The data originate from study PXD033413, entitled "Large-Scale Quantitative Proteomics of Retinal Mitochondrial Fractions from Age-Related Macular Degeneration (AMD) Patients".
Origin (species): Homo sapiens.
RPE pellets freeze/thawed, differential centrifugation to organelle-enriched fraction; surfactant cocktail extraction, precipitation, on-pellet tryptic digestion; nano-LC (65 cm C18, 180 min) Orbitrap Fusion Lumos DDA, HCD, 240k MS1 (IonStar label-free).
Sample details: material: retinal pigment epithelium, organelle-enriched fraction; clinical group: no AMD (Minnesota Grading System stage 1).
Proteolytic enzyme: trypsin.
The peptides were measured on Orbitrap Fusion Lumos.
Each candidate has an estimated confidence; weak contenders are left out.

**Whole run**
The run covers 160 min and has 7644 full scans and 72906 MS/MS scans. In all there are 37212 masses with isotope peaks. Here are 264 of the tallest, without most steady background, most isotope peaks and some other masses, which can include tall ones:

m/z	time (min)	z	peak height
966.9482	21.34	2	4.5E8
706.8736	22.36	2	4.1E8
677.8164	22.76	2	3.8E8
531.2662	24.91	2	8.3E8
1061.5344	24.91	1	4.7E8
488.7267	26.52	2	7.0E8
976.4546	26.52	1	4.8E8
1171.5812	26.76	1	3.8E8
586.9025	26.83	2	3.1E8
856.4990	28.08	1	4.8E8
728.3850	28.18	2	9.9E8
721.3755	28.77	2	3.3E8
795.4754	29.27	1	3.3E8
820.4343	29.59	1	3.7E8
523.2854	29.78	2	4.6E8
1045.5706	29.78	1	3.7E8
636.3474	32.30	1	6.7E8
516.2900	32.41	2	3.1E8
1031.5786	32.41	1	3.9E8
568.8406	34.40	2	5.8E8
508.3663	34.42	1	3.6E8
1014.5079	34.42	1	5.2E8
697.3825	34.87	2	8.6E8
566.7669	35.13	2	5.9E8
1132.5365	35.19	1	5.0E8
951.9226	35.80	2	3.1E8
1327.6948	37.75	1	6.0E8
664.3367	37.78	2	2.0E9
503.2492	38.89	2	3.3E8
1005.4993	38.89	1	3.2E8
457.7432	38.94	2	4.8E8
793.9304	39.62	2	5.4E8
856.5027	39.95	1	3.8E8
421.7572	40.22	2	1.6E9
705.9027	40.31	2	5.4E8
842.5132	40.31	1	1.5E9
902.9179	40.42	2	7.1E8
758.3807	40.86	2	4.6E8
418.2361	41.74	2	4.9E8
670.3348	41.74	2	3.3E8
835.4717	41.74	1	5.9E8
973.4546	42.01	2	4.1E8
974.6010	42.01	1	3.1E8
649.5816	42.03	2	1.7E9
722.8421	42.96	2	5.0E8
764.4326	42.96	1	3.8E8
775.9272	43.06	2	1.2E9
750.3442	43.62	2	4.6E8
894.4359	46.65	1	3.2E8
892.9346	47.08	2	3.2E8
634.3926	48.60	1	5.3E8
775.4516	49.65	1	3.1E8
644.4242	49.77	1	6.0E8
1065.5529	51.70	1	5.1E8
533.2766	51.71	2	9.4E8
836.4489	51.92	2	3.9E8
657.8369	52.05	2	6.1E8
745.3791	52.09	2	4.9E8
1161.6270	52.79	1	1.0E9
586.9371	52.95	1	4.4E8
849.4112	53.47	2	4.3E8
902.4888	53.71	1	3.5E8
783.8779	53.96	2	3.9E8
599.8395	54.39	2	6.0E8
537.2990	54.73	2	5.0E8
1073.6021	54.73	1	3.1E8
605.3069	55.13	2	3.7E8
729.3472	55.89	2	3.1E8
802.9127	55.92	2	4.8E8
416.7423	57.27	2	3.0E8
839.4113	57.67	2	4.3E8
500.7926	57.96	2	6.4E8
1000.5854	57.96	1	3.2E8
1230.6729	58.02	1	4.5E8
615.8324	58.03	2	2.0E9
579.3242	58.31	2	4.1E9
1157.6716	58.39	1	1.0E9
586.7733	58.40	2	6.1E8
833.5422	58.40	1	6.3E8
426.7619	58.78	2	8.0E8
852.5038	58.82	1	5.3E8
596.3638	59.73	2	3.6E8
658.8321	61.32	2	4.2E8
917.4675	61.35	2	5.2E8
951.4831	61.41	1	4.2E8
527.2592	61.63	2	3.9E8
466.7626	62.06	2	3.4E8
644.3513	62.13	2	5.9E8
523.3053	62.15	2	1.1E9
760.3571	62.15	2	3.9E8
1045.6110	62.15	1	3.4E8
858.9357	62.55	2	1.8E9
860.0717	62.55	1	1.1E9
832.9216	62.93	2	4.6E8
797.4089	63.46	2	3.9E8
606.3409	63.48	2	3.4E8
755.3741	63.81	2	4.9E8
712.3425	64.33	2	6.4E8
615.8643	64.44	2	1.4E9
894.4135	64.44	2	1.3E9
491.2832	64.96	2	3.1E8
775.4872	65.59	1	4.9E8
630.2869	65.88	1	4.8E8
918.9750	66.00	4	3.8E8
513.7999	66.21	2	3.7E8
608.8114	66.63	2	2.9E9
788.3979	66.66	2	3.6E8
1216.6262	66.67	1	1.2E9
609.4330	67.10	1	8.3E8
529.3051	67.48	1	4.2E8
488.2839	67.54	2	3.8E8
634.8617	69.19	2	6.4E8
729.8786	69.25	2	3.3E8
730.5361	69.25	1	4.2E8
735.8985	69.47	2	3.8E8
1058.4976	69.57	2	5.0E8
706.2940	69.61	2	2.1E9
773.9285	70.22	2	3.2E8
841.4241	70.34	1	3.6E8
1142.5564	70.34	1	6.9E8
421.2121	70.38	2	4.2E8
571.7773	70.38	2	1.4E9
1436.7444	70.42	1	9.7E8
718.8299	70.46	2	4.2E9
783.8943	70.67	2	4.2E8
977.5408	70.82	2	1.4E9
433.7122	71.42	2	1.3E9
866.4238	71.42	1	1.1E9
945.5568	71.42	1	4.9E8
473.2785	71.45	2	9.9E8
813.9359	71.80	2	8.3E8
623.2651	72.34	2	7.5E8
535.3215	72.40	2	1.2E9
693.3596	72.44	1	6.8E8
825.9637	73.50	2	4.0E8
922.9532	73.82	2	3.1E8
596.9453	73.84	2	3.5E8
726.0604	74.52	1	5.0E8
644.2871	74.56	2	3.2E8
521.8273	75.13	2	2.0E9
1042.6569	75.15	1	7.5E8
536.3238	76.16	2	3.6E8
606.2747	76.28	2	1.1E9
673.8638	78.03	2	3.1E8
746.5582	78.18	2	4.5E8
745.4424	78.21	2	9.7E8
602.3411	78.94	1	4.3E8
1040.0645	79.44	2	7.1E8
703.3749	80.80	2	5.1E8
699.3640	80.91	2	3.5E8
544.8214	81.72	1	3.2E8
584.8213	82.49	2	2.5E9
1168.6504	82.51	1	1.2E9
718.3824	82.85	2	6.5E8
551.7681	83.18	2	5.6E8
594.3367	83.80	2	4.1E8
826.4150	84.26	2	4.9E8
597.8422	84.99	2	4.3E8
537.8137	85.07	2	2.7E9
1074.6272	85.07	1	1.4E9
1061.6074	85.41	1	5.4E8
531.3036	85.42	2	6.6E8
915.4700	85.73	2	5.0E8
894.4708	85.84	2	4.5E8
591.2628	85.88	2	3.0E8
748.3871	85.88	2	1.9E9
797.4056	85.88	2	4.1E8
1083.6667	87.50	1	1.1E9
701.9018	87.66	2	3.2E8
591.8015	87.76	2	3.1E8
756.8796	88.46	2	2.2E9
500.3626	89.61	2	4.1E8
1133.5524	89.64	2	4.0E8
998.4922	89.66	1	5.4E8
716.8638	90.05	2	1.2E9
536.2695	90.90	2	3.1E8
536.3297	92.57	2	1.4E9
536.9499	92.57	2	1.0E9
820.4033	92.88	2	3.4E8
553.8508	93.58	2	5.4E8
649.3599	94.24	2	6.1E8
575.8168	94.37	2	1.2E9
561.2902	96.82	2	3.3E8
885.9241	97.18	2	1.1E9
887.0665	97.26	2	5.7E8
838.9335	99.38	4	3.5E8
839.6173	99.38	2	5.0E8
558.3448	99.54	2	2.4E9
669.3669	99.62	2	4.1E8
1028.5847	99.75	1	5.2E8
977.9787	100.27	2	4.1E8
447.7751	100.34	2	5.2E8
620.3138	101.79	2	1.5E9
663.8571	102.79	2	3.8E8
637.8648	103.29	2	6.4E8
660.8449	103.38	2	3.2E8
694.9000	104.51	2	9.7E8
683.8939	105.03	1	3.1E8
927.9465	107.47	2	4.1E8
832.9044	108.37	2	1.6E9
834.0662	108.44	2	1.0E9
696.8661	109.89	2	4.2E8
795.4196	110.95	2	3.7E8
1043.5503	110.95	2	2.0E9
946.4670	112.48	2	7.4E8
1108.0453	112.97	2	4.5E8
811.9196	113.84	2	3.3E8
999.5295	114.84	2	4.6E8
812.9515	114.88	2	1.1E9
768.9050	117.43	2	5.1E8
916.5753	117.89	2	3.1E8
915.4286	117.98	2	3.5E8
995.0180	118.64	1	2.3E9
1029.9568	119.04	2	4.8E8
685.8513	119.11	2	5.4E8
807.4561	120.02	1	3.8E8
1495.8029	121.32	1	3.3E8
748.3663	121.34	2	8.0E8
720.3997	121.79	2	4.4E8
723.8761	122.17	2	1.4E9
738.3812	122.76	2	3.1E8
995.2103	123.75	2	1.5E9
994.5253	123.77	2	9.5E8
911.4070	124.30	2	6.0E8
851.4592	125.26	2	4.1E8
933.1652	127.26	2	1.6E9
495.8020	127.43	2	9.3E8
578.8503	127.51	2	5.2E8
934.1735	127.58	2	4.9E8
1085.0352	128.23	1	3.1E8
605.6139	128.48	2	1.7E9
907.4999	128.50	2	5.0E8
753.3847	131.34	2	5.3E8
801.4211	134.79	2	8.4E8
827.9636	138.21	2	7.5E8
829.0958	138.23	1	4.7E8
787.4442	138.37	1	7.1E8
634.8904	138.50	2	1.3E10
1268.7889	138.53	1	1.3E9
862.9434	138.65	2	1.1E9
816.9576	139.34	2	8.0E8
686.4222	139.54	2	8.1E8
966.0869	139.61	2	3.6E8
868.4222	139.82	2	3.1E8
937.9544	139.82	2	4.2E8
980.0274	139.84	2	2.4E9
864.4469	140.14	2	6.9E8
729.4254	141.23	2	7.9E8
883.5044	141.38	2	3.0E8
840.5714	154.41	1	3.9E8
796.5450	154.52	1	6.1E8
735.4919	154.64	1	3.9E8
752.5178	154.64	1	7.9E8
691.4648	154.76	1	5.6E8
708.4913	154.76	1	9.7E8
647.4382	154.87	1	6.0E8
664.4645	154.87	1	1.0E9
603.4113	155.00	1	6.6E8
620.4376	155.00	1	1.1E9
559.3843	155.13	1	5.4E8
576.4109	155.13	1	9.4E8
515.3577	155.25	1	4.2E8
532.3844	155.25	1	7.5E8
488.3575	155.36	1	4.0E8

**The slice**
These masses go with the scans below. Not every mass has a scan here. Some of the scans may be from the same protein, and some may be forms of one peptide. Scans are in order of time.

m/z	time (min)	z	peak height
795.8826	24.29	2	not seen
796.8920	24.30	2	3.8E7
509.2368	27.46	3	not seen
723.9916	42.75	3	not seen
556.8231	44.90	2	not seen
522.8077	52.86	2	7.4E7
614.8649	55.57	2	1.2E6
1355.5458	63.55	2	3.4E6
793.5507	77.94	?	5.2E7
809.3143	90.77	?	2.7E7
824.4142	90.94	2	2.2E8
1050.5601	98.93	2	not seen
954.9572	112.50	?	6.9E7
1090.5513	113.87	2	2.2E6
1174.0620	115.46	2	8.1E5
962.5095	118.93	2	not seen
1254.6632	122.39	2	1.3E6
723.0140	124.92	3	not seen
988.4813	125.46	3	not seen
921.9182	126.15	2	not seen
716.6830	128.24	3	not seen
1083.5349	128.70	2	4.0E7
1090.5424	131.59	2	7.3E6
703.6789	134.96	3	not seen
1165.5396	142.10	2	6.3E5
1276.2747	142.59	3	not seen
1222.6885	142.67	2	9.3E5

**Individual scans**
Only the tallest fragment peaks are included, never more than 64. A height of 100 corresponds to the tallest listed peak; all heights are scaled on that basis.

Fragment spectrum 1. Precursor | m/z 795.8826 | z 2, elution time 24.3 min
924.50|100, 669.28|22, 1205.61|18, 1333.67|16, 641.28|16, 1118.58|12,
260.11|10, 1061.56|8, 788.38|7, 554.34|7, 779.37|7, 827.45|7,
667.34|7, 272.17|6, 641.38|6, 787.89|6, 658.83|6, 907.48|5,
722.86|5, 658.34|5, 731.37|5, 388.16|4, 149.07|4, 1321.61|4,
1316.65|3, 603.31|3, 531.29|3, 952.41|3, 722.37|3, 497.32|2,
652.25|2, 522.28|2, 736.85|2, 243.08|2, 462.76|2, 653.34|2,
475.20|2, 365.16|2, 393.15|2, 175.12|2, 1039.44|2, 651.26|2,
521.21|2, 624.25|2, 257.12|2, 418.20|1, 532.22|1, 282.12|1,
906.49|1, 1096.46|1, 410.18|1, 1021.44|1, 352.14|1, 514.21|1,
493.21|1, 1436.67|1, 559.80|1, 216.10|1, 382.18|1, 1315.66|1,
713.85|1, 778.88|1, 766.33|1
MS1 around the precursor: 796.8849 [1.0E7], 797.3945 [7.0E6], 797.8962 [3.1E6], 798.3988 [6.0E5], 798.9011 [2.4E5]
Possible peptides: none found

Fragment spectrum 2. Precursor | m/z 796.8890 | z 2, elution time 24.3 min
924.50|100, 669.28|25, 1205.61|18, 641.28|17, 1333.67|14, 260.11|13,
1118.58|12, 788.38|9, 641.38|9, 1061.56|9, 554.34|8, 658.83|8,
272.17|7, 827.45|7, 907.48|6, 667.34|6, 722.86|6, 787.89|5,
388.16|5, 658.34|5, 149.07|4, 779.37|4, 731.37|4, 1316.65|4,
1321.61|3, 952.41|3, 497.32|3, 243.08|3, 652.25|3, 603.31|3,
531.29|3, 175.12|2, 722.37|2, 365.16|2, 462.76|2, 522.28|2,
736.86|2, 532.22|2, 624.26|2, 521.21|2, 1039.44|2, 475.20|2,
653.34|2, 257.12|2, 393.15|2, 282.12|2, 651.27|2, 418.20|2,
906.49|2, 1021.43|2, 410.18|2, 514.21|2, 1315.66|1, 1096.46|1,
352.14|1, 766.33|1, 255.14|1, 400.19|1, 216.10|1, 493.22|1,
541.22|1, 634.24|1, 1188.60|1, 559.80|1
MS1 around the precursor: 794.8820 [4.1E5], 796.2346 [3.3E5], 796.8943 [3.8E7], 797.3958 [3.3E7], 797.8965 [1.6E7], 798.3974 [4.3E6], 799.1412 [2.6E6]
Possible peptides:
  MQQSGHPWSGPKPR	0.99
Protein: Peroxisomal bifunctional enzyme (EHHADH, Q08426)
Explained peaks:
175.12  y1
272.17  y2
497.32  y4
554.34  y5
641.38  y6
827.45  y7
924.50  y8
462.76  y8^2
1061.56  y9
531.29  y9^2
1118.58  y10
559.80  y10^2
1205.61  y11
603.31  y11^2
1333.67  y12
667.34  y12^2
731.37  y13^2
260.11  b2
388.16  b3
475.20  b4
532.22  b5
669.28  b6
766.33  b7
952.41  b8
1039.44  b9
1096.46  b10
1321.61  b12
255.14  y2-NH3
906.49  y8-H2O
907.48  y8-NH3
522.28  y9-H2O^2
1188.60  y11-NH3
1315.66  y12-H2O
1316.65  y12-NH3
658.34  y12-H2O^2
658.83  y12-NH3^2
722.37  y13-H2O^2
722.86  y13-NH3^2
243.08  b2-NH3
514.21  b5-H2O
651.27  b6-H2O
652.25  b6-NH3
1021.43  b9-H2O
641.28  a6
787.89  prec-H2O^2
788.38  prec-NH3^2
216.10  internal QS
257.12  internal QQ
282.12  internal SGH
410.18  internal QSGH
653.34  internal PWSGPK

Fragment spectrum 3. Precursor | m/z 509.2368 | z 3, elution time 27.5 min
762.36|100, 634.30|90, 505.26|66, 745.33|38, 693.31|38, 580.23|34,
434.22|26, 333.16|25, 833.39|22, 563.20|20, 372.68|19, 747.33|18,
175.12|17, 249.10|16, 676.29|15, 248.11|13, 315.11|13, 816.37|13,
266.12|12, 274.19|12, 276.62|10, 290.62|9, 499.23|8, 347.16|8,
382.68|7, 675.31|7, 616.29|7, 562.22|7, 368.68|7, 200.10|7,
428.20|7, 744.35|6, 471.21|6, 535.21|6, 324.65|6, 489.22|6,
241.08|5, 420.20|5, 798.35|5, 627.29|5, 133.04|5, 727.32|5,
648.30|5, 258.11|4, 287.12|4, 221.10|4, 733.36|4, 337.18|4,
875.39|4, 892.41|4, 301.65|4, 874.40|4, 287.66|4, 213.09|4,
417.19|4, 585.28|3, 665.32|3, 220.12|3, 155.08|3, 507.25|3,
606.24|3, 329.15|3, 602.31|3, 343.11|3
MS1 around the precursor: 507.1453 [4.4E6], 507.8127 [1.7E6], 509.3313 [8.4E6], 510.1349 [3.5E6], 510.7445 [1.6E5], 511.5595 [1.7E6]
Possible peptides:
  QHPGC[+57.0215]LAQEAC[+57.0215]VR	0.99
Protein: Peroxisomal bifunctional enzyme (EHHADH, Q08426)
Explained peaks:
175.12  y1
274.19  y2
434.22  y3
505.26  y4
634.30  y5
762.36  y6
833.39  y7
266.12  b2
420.20  b4
580.23  b5
290.62  b5^2
693.31  b6
347.16  b6^2
382.68  b7^2
892.41  b8
676.29  b12^2
616.29  y5-H2O
744.35  y6-H2O
745.33  y6-NH3
372.68  y6-H2O^2
816.37  y7-NH3
248.11  b2-H2O
249.10  b2-NH3
562.22  b5-H2O
563.20  b5-NH3
675.31  b6-H2O
747.33  b7-NH3
874.40  b8-H2O
875.39  b8-NH3
665.32  a6
155.08  internal PG
200.10  internal AQ
258.11  internal QE
315.11  internal PGC[+57.0215]
329.15  internal AQE
428.20  internal PGC[+57.0215]L
499.23  internal PGC[+57.0215]LA
627.29  internal PGC[+57.0215]LAQ
133.04  Imm-C(cam)

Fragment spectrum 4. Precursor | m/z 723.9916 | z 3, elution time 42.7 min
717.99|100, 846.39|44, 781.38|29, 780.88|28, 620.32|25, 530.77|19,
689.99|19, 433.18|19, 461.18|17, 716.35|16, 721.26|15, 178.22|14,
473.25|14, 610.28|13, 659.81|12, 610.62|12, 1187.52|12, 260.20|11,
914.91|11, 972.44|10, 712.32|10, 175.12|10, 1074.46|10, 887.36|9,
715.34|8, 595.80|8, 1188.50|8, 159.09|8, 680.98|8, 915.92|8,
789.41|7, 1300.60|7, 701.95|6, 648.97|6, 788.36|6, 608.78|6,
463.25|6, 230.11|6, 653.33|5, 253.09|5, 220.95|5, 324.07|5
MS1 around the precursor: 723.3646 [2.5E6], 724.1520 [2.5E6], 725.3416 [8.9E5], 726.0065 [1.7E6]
Possible peptides:
  EPDHMELEEDRAGQLNMR	0.99
Protein: Proton-coupled zinc antiporter SLC30A1 (SLC30A1, Q9Y6M5)
Explained peaks:
175.12  y1
789.41  y7
473.25  y8^2
530.77  y9^2
659.81  y11^2
716.35  y12^2
780.88  y13^2
846.39  y14^2
914.91  y15^2
972.44  y16^2
680.98  y17^3
1300.60  y11-H2O
461.18  b4-H2O
721.26  b6-H2O
717.99  prec-H2O^3
253.09  internal DH
781.38  y13^2 M+1

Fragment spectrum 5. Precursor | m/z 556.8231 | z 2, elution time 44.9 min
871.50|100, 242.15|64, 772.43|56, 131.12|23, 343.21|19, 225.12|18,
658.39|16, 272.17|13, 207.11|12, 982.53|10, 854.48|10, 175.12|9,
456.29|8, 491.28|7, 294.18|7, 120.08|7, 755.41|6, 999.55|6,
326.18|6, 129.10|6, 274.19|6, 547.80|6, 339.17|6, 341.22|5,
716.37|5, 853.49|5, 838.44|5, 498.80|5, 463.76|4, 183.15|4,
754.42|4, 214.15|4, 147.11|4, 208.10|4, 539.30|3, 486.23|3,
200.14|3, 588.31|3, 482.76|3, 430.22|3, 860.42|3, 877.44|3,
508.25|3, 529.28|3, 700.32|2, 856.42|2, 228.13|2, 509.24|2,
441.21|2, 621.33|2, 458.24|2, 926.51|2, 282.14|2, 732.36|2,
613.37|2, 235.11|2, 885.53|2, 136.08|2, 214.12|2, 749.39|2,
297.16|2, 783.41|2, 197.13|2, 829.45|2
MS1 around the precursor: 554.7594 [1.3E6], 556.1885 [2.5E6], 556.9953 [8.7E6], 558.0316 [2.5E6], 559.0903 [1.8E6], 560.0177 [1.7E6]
Possible peptides:
  LQVNTTLPAR	0.99
Protein: RPE-retinal G protein-coupled receptor (RGR, P47804)
Explained peaks:
175.12  y1
343.21  y3
456.29  y4
658.39  y6
772.43  y7
871.50  y8
999.55  y9
242.15  b2
341.22  b3
326.18  y3-NH3
754.42  y7-H2O
755.41  y7-NH3
853.49  y8-H2O
854.48  y8-NH3
982.53  y9-NH3
491.28  y9-H2O^2
225.12  b2-NH3
214.15  a2
200.14  internal QV-CO
214.12  internal VN
228.13  internal QV

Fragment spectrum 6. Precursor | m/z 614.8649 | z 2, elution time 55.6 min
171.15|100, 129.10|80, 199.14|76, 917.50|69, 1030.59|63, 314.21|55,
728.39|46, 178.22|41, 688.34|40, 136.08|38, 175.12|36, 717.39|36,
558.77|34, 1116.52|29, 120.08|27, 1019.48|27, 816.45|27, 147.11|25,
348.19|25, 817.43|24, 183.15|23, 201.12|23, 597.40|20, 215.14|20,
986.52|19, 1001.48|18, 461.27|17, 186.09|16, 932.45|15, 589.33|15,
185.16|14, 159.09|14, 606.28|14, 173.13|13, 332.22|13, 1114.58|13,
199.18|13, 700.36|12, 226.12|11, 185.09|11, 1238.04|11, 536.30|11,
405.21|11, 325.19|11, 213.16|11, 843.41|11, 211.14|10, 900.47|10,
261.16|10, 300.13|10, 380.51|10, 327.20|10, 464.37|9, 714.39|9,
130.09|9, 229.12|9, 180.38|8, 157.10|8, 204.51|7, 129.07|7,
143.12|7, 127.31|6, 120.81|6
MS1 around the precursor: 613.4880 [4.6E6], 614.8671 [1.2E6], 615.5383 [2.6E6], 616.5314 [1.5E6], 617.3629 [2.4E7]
Possible peptides:
  VVITVQQLSNK	0.99
Protein: Rab GTPase-activating protein 1-like (RABGAP1L, Q5R372)
Explained peaks:
147.11  y1
261.16  y2
348.19  y3
461.27  y4
589.33  y5
717.39  y6
816.45  y7
917.50  y8
1030.59  y9
199.14  b2
129.10  y1-H2O
130.09  y1-NH3
700.36  y6-NH3
900.47  y8-NH3
171.15  a2
314.21  internal VIT

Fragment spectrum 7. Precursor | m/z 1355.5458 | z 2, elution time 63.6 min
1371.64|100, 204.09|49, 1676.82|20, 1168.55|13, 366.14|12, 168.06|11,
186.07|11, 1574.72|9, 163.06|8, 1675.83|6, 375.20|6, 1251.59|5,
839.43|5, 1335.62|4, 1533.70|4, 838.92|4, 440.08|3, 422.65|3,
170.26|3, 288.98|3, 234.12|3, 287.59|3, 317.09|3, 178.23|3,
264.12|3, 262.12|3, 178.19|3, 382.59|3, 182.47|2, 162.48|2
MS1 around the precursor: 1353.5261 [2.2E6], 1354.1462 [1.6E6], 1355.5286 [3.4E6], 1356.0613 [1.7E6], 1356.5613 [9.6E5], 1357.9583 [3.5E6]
Possible peptides:
  NFIIN[+1540.5285]MTC[+57.0215]R via the M+1 peak	0.90
Protein: TM2 domain-containing protein 3 (TM2D3, Q9BRN9)
Explained peaks:
262.12  b2
375.20  b3
234.12  a2
168.06  HexNAc-2H2O
186.07  HexNAc-H2O
204.09  HexNAc
366.14  HexHexNAc
1168.55  Y0
1371.64  Y1
1574.72  Y2

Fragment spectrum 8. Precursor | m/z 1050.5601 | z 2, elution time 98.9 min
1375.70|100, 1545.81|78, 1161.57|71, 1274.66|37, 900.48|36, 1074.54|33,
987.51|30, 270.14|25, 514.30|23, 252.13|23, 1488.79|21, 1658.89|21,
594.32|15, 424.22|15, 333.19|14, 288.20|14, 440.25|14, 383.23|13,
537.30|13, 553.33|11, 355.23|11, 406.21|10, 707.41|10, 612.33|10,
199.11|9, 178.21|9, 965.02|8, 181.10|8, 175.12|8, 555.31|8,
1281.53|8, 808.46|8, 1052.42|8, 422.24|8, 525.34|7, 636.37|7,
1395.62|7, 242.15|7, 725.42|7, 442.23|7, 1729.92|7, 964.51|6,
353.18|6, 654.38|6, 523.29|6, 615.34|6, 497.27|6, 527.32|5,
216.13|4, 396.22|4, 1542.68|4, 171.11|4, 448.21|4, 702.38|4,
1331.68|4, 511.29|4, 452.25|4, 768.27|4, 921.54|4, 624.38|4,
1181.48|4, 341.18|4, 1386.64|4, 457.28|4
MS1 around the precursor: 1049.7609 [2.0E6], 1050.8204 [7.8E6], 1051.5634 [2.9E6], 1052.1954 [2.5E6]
Possible peptides:
  TAPTALGITLSSSPTSTPELR	0.99
Protein: Multiple PDZ domain protein (MPDZ, O75970)
Explained peaks:
175.12  y1
288.20  y2
514.30  y4
615.34  y5
702.38  y6
900.48  y8
987.51  y9
1074.54  y10
1161.57  y11
1274.66  y12
1375.70  y13
1488.79  y14
1545.81  y15
1658.89  y16
1729.92  y17
964.51  y19^2
270.14  b3
442.23  b5
555.31  b6
612.33  b7
725.42  b8
497.27  y4-NH3
252.13  b3-H2O
353.18  b4-H2O
424.22  b5-H2O
537.30  b6-H2O
594.32  b7-H2O
707.41  b8-H2O
808.46  b9-H2O
921.54  b10-H2O
242.15  a3
527.32  a6
171.11  internal LG
181.10  internal PT-H2O
199.11  internal PT
341.18  internal APTA
355.23  internal ALGI
383.23  internal PTAL
440.25  internal PTALG
553.33  internal PTALGI
965.02  y19^2 M+1

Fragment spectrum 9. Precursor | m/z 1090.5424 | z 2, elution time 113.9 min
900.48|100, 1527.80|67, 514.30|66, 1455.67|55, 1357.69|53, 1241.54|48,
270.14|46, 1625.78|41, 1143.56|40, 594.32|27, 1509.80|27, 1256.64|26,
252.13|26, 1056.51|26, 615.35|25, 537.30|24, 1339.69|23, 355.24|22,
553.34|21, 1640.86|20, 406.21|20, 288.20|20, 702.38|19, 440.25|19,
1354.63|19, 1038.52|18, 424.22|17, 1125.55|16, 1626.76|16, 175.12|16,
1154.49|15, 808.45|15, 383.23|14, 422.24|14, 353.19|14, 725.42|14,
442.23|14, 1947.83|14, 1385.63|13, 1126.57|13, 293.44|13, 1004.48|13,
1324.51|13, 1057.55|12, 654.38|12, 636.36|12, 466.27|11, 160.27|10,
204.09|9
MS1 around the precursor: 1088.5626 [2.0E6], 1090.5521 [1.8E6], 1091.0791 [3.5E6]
Against scan 8, this peptide measures about 79.96 Da heavier. Recurring here: scan 8's b5, b8, y1, y2, y4, y5, y6 and y8. Moved by the same mass: that scan's y10 to 1154.49, y11 to 1241.54, y12 to 1354.63, y13 to 1455.67, y15 to 1625.78.
Possible peptides:
  TAPTALGITLSSS[+79.9663]PTSTPELR	0.85
  TAPTALGITLSS[+79.9663]SPTSTPELR	0.10
Protein: Multiple PDZ domain protein (MPDZ, O75970)
Explained peaks for the first candidate:
175.12  y1
288.20  y2
514.30  y4
615.35  y5
702.38  y6
900.48  y8
1154.49  y10
1241.54  y11
1354.63  y12
1455.67  y13
1625.78  y15
270.14  b3
442.23  b5
725.42  b8
1143.56  y11-H3PO4
1256.64  y12-H3PO4
1357.69  y13-H3PO4
1527.80  y15-H3PO4
1640.86  y16-H3PO4
252.13  b3-H2O
353.19  b4-H2O
424.22  b5-H2O
537.30  b6-H2O
594.32  b7-H2O
808.45  b9-H2O
355.24  internal ALGI
383.23  internal PTAL
440.25  internal PTALG
553.34  internal PTALGI

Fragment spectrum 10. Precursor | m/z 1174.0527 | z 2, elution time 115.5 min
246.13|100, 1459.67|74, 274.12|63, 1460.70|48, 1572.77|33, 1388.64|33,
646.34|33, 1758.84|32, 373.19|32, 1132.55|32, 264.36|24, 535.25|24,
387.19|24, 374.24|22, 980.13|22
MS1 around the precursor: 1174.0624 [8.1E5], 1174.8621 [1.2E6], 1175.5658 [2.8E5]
Possible peptides:
  C[+57.0215]IVSEWIAEQGNWQEIQEK	0.90
Protein: Prostaglandin F2 receptor negative regulator (PTGFRN, Q9P2B2)
Explained peaks:
646.34  y5
1388.64  y11
1459.67  y12
1572.77  y13
1758.84  y14
274.12  b2
373.19  b3
387.19  y3-NH3
246.13  a2

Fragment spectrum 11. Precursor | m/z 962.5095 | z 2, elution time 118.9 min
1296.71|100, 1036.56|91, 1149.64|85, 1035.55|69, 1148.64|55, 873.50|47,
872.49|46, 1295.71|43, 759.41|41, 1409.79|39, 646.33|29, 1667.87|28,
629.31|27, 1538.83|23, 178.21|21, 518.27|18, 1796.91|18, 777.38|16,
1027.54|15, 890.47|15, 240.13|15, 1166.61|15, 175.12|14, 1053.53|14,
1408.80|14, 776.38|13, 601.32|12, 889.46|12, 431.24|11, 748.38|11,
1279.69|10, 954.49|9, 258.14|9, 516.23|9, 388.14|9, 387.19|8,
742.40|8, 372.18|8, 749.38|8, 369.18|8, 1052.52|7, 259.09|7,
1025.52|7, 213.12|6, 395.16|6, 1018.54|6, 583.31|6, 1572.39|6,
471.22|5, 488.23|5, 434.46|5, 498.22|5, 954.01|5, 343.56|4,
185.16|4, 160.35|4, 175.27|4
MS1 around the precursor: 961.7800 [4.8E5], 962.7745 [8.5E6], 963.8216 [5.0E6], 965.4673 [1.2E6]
Possible peptides:
  KEEELFLYLLQSGQAR	0.99
Protein: Peroxisomal bifunctional enzyme (EHHADH, Q08426)
Explained peaks:
175.12  y1
431.24  y4
518.27  y5
646.33  y6
759.41  y7
872.49  y8
1035.55  y9
1148.64  y10
1295.71  y11
1408.80  y12
258.14  b2
387.19  b3
516.23  b4
629.31  b5
776.38  b6
889.46  b7
1052.52  b8
583.31  b9^2
1018.54  y9-NH3
240.13  b2-H2O
369.18  b3-H2O
498.22  b4-H2O
601.32  a5
748.38  a6
259.09  internal EE
372.18  internal EEL
388.14  internal EEE
873.50  y8 M+1

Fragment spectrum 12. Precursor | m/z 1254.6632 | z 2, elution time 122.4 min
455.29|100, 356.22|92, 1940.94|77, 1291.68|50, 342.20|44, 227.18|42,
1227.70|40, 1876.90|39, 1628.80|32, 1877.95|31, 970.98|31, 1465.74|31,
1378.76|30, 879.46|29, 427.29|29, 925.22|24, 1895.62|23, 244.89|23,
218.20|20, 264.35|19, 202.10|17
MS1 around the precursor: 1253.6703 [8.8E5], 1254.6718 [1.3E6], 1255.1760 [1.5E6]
Possible peptides:
  LLEVIPSQYSSPTTIATVM[+15.9949]NLSK	0.90
Protein: Peroxisomal bifunctional enzyme (EHHADH, Q08426)
Explained peaks:
879.46  y8
1291.68  y12
1465.74  y14
1628.80  y15
1940.94  y18
970.98  y18^2
227.18  b2
356.22  b3
455.29  b4
342.20  internal LEV

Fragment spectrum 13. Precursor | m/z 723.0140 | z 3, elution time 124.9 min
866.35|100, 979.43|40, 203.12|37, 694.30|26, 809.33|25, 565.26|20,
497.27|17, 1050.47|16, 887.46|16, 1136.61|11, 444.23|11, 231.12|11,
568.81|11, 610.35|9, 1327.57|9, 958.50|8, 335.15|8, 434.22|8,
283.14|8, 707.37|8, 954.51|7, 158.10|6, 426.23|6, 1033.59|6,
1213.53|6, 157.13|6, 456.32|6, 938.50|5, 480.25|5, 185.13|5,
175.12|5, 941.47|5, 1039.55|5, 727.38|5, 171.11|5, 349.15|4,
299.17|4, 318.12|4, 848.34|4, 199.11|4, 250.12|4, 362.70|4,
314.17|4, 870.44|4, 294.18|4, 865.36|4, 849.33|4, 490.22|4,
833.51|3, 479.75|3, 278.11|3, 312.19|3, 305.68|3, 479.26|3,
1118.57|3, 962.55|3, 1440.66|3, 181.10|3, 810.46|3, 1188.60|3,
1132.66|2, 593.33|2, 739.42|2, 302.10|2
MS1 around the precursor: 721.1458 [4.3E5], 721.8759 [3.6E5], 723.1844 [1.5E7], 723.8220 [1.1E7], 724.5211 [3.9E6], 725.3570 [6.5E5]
Possible peptides:
  MVPTINAINYALGN[+0.9840]EMVC[+57.0215]R	0.99
Protein: RPE-retinal G protein-coupled receptor (RGR, P47804)
Explained peaks:
175.12  y1
335.15  y2
434.22  y3
565.26  y4
694.30  y5
809.33  y6
866.35  y7
979.43  y8
490.22  y8^2
1050.47  y9
1213.53  y10
1327.57  y11
1440.66  y12
231.12  b2
727.38  b7
954.51  b9
1188.60  b11
318.12  y2-NH3
848.34  y7-H2O
849.33  y7-NH3
203.12  a2
157.13  internal AI-CO
171.11  internal LG
181.10  internal PT-H2O
185.13  internal AI
199.11  internal PT
250.12  internal NY-CO
278.11  internal NY
294.18  internal PTI-H2O
299.17  internal INA
302.10  internal GN[+0.9840]E
312.19  internal PTI
349.15  internal NYA
426.23  internal PTIN
497.27  internal PTINA
610.35  internal PTINAI

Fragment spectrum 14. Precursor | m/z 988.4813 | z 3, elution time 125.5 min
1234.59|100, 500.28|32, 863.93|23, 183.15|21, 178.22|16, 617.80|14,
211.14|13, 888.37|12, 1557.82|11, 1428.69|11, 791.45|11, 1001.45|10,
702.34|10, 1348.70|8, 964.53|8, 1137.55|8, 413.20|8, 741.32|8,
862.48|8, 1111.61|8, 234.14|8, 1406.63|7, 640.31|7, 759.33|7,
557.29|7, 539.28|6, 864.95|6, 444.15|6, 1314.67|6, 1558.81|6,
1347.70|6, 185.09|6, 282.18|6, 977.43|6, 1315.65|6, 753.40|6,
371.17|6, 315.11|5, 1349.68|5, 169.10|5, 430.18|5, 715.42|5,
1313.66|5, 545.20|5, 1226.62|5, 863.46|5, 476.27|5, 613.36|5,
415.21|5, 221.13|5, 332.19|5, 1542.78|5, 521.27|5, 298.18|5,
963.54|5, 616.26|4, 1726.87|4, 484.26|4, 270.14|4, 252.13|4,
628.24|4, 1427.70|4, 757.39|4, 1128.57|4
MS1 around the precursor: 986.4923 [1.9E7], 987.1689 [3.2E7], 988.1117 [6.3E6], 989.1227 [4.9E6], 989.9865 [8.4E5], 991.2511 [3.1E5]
Possible peptides:
  SSTPAIFASDPATC[+57.0215]PIIPGC[+57.0215]ETTIEISK	0.90
Protein: Multiple PDZ domain protein (MPDZ, O75970)
Explained peaks:
234.14  y2
476.27  y4
791.45  y7
1137.55  y10
1234.59  y11
617.80  y11^2
1347.70  y12
1557.82  y14
557.29  b6
1406.63  b14
539.28  b6-H2O
757.39  b8-H2O
252.13  internal TPA-H2O
270.14  internal TPA
282.18  internal PAI
315.11  internal PGC[+57.0215]
371.17  internal C[+57.0215]PI
430.18  internal PATC[+57.0215]
444.15  internal PGC[+57.0215]E
484.26  internal C[+57.0215]PII
500.28  internal PAIFA
545.20  internal PGC[+57.0215]ET
640.31  internal PATC[+57.0215]PI
1348.70  y12 M+1

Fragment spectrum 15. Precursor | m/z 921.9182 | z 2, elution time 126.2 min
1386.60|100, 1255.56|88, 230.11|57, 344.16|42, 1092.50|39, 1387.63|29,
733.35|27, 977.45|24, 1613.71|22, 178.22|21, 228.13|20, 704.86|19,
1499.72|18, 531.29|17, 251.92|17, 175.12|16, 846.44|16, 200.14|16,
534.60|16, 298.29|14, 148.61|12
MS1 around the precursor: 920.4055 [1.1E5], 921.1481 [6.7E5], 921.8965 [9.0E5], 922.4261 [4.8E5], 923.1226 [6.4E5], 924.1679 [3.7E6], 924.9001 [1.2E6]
Possible peptides:
  TQNIMYDMISDLNER	0.99
Protein: Small conductance calcium-activated potassium channel protein 2 (KCNN2, Q9H2S1)
Explained peaks:
175.12  y1
531.29  y4
733.35  y6
846.44  y7
1092.50  y9
1255.56  y10
1386.60  y11
1613.71  y13
230.11  b2
344.16  b3
200.14  internal NI-CO
228.13  internal NI

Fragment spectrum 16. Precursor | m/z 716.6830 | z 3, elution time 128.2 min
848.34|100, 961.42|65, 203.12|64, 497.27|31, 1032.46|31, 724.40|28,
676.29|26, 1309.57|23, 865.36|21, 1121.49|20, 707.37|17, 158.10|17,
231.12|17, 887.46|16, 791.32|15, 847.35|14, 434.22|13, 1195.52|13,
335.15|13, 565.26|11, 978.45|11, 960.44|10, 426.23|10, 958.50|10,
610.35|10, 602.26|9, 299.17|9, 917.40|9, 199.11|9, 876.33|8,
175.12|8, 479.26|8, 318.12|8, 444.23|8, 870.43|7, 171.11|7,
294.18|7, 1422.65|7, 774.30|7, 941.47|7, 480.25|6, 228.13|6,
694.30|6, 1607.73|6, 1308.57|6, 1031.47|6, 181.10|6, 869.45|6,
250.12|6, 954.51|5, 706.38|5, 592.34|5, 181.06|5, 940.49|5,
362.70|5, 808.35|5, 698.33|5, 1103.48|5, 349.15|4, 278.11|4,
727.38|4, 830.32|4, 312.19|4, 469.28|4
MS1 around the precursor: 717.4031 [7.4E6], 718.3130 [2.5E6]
Possible peptides: no reliable match

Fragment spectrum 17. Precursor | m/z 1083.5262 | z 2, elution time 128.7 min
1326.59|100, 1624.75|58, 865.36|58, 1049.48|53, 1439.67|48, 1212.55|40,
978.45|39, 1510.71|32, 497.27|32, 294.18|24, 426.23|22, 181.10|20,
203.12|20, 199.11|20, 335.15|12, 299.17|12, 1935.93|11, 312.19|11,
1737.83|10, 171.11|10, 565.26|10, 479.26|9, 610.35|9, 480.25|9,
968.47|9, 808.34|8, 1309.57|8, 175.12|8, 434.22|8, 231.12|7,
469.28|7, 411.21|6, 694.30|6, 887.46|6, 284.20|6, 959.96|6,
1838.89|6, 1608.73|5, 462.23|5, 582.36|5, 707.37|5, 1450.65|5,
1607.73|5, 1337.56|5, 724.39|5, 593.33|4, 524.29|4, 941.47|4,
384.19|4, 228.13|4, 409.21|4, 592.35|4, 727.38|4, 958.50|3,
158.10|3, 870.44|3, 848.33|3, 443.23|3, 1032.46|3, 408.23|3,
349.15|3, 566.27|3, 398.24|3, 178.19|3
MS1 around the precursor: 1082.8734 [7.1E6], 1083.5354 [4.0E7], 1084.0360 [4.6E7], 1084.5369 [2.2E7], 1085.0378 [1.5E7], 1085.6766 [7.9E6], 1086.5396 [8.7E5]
Compared with scan 13, the neutral mass is about 0.98 Da lighter. Shared peaks include that scan's b2, b7, y1, y2, y3, y4 and y5. Shifted by that mass: scan 13's y6 to 808.34, y7 to 865.36, y8 to 978.45, y9 to 1049.48, y10 to 1212.55.
Possible peptides:
  MVPTINAINYALGNEMVC[+57.0215]R	0.99
Protein: RPE-retinal G protein-coupled receptor (RGR, P47804)
Explained peaks:
175.12  y1
335.15  y2
434.22  y3
565.26  y4
694.30  y5
808.34  y6
865.36  y7
978.45  y8
1049.48  y9
1212.55  y10
1326.59  y11
1439.67  y12
1510.71  y13
1624.75  y14
1737.83  y15
1838.89  y16
1935.93  y17
968.47  y17^2
231.12  b2
727.38  b7
848.33  y7-NH3
1032.46  y9-NH3
1309.57  y11-NH3
1607.73  y14-NH3
959.96  y17-NH3^2
411.21  b4-H2O
524.29  b5-H2O
203.12  a2
171.11  internal LG
181.10  internal PT-H2O
199.11  internal PT
228.13  internal IN
294.18  internal PTI-H2O
299.17  internal INA
312.19  internal PTI
349.15  internal NYA
426.23  internal PTIN
462.23  internal AINY
497.27  internal PTINA
610.35  internal PTINAI
1608.73  y14-NH3 M+1

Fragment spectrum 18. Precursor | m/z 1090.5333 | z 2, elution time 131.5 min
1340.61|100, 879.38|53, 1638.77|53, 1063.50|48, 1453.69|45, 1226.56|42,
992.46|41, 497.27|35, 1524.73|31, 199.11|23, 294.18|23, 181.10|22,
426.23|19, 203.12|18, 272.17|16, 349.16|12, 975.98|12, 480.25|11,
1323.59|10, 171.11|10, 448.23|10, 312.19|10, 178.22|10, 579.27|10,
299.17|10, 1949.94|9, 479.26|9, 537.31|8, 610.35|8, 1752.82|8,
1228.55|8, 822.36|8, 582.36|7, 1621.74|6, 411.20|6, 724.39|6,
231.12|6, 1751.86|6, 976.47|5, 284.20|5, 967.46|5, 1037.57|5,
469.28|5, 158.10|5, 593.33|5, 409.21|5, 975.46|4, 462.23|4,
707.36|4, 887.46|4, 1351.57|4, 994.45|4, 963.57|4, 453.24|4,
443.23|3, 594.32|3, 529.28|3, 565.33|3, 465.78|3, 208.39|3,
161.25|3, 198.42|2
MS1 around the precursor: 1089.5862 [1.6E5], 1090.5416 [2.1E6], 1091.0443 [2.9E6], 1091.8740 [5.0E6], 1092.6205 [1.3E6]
Against scan 17, the neutral mass is about 14.01 Da heavier. Shared peaks include that scan's b2. Moved by the same mass: that scan's y2 to 349.16, y3 to 448.23, y4 to 579.27, y6 to 822.36, y7 to 879.38.
Possible peptides:
  MVPTINAINYALGNEMVC[+57.0215]R[+14.0157]	0.90
Protein: RPE-retinal G protein-coupled receptor (RGR, P47804)
Explained peaks:
349.16  y2
448.23  y3
579.27  y4
822.36  y6
879.38  y7
992.46  y8
1063.50  y9
1226.56  y10
1340.61  y11
1453.69  y12
1524.73  y13
1638.77  y14
1751.86  y15
1949.94  y17
231.12  b2
1621.74  y14-NH3
411.20  b4-H2O
203.12  a2
171.11  internal LG
181.10  internal PT-H2O
199.11  internal PT
294.18  internal PTI-H2O
299.17  internal INA
312.19  internal PTI
426.23  internal PTIN
462.23  internal AINY
497.27  internal PTINA
610.35  internal PTINAI

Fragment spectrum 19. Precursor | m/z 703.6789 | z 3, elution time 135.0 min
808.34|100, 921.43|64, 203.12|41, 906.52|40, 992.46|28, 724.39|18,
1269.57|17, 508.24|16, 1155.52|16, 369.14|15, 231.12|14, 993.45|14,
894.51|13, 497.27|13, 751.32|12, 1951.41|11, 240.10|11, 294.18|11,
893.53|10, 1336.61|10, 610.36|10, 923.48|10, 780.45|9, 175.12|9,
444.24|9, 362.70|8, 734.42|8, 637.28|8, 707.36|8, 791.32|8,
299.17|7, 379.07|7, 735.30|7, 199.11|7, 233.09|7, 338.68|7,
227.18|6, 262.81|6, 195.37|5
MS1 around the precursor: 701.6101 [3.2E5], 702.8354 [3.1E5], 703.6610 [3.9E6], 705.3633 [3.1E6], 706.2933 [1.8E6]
Against scan 17, the neutral mass is about 57.02 Da lighter. The peaks in common include that scan's b2 and y1. Moved by the same mass: scan 17's y4 to 508.24, y5 to 637.28, y6 to 751.32, y7 to 808.34, y8 to 921.43.
Possible peptides:
  MVPTINAINYALGNEMVCR	0.99
Protein: RPE-retinal G protein-coupled receptor (RGR, P47804)
Explained peaks:
175.12  y1
508.24  y4
637.28  y5
751.32  y6
808.34  y7
921.43  y8
992.46  y9
1155.52  y10
1269.57  y11
231.12  b2
791.32  y7-NH3
203.12  a2
199.11  internal PT
299.17  internal INA
497.27  internal PTINA
610.36  internal PTINAI

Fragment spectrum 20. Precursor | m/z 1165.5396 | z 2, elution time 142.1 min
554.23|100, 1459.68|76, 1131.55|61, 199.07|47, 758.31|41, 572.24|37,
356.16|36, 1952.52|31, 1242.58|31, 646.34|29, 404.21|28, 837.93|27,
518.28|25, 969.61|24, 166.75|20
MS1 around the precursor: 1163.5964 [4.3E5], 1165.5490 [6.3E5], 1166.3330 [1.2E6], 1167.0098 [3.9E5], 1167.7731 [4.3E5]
Possible peptides:
  C[+39.9949]IVSEWIAEQGNWQEIQEK	0.40
  anything else	0.60
Protein: Prostaglandin F2 receptor negative regulator (PTGFRN, Q9P2B2), if the peptide is right
Explained peaks:
404.21  y3
646.34  y5
1131.55  y9
1459.68  y12
356.16  b3
572.24  b5
758.31  b6
1242.58  y10-NH3
554.23  b5-H2O

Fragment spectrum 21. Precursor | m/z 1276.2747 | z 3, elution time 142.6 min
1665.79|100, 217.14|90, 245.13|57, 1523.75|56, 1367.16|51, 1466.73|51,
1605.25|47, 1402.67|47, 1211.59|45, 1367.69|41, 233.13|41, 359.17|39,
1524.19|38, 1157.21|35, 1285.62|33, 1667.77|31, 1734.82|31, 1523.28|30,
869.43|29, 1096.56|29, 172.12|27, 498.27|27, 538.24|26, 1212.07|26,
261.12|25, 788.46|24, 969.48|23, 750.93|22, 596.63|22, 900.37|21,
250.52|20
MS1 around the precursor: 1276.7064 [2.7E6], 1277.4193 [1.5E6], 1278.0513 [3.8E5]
Possible peptides:
  MLNPYYNQAYFLLEEGSKPEEVDQVLEEFGFK	0.90
Protein: Peroxisomal bifunctional enzyme (EHHADH, Q08426)
Explained peaks:
498.27  y4
869.43  y7
1096.56  y9
1211.59  y10
1665.79  y14
969.48  y17^2
1734.82  y29^2
245.13  b2
359.17  b3
217.14  a2

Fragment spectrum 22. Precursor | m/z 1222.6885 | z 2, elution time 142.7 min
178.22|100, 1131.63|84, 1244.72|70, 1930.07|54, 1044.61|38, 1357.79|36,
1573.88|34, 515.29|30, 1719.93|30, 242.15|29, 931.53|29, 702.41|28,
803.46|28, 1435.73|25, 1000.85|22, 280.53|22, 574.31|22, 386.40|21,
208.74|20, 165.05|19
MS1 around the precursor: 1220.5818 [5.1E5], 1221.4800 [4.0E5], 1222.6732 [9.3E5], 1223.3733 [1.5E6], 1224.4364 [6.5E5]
Possible peptides:
  SVLQSPLFSQILSLQTSVQQLK	0.90
Protein: Multiple PDZ domain protein (MPDZ, O75970)
Explained peaks:
702.41  y6
803.46  y7
931.53  y8
1044.61  y9
1131.63  y10
1244.72  y11
1357.79  y12
1930.07  y17
515.29  b5
242.15  internal LQ

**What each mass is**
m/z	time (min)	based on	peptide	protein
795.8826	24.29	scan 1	no label	-
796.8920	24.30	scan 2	MQQSGHPWSGPKPR	EHHADH
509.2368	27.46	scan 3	QHPGC[+57.0215]LAQEAC[+57.0215]VR	EHHADH
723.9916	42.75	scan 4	EPDHMELEEDRAGQLNMR	SLC30A1
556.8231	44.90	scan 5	LQVNTTLPAR	RGR
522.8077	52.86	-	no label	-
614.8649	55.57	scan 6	VVITVQQLSNK	RABGAP1L
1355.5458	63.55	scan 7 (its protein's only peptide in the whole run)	NFIIN[+1540.5285]MTC[+57.0215]R via the M+1 peak	TM2D3 (rests on one peptide)
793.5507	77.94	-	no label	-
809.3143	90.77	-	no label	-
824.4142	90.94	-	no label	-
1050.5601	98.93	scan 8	TAPTALGITLSSSPTSTPELR	MPDZ
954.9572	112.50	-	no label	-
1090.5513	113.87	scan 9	TAPTALGITLSSS[+79.9663]PTSTPELR (site uncertain)	MPDZ
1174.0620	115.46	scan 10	C[+57.0215]IVSEWIAEQGNWQEIQEK	PTGFRN
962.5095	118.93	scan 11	KEEELFLYLLQSGQAR	EHHADH
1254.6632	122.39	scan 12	LLEVIPSQYSSPTTIATVM[+15.9949]NLSK	EHHADH
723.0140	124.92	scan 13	MVPTINAINYALGN[+0.9840]EMVC[+57.0215]R	RGR
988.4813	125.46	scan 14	SSTPAIFASDPATC[+57.0215]PIIPGC[+57.0215]ETTIEISK	MPDZ
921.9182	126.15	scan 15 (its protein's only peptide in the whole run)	TQNIMYDMISDLNER	KCNN2 (rests on one peptide)
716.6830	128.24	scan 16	no label	-
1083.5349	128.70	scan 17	MVPTINAINYALGNEMVC[+57.0215]R	RGR
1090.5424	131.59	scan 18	MVPTINAINYALGNEMVC[+57.0215]R[+14.0157]	RGR
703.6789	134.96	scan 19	MVPTINAINYALGNEMVCR	RGR
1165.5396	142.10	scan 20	C[+39.9949]IVSEWIAEQGNWQEIQEK (only a guess)	PTGFRN, if the peptide is right
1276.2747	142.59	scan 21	MLNPYYNQAYFLLEEGSKPEEVDQVLEEFGFK	EHHADH
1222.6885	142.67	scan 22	SVLQSPLFSQILSLQTSVQQLK	MPDZ

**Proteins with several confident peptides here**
- Scans 2, 3, 11, 12 and 21: 5 peptides of Peroxisomal bifunctional enzyme (EHHADH, Q08426). These scans cover residues 223-235, 251-266, 351-364, 442-464 and 484-515 of its 723 residues.
- Scans 5, 13, 17, 18 and 19: 2 peptides of RPE-retinal G protein-coupled receptor (RGR, P47804). These scans cover residues 209-218 and 256-274 of its 291 residues.
- Scans 8, 9, 14 and 22: 3 peptides of Multiple PDZ domain protein (MPDZ, O75970). These scans cover residues 38-59, 342-362 and 1607-1634 of its 2070 residues.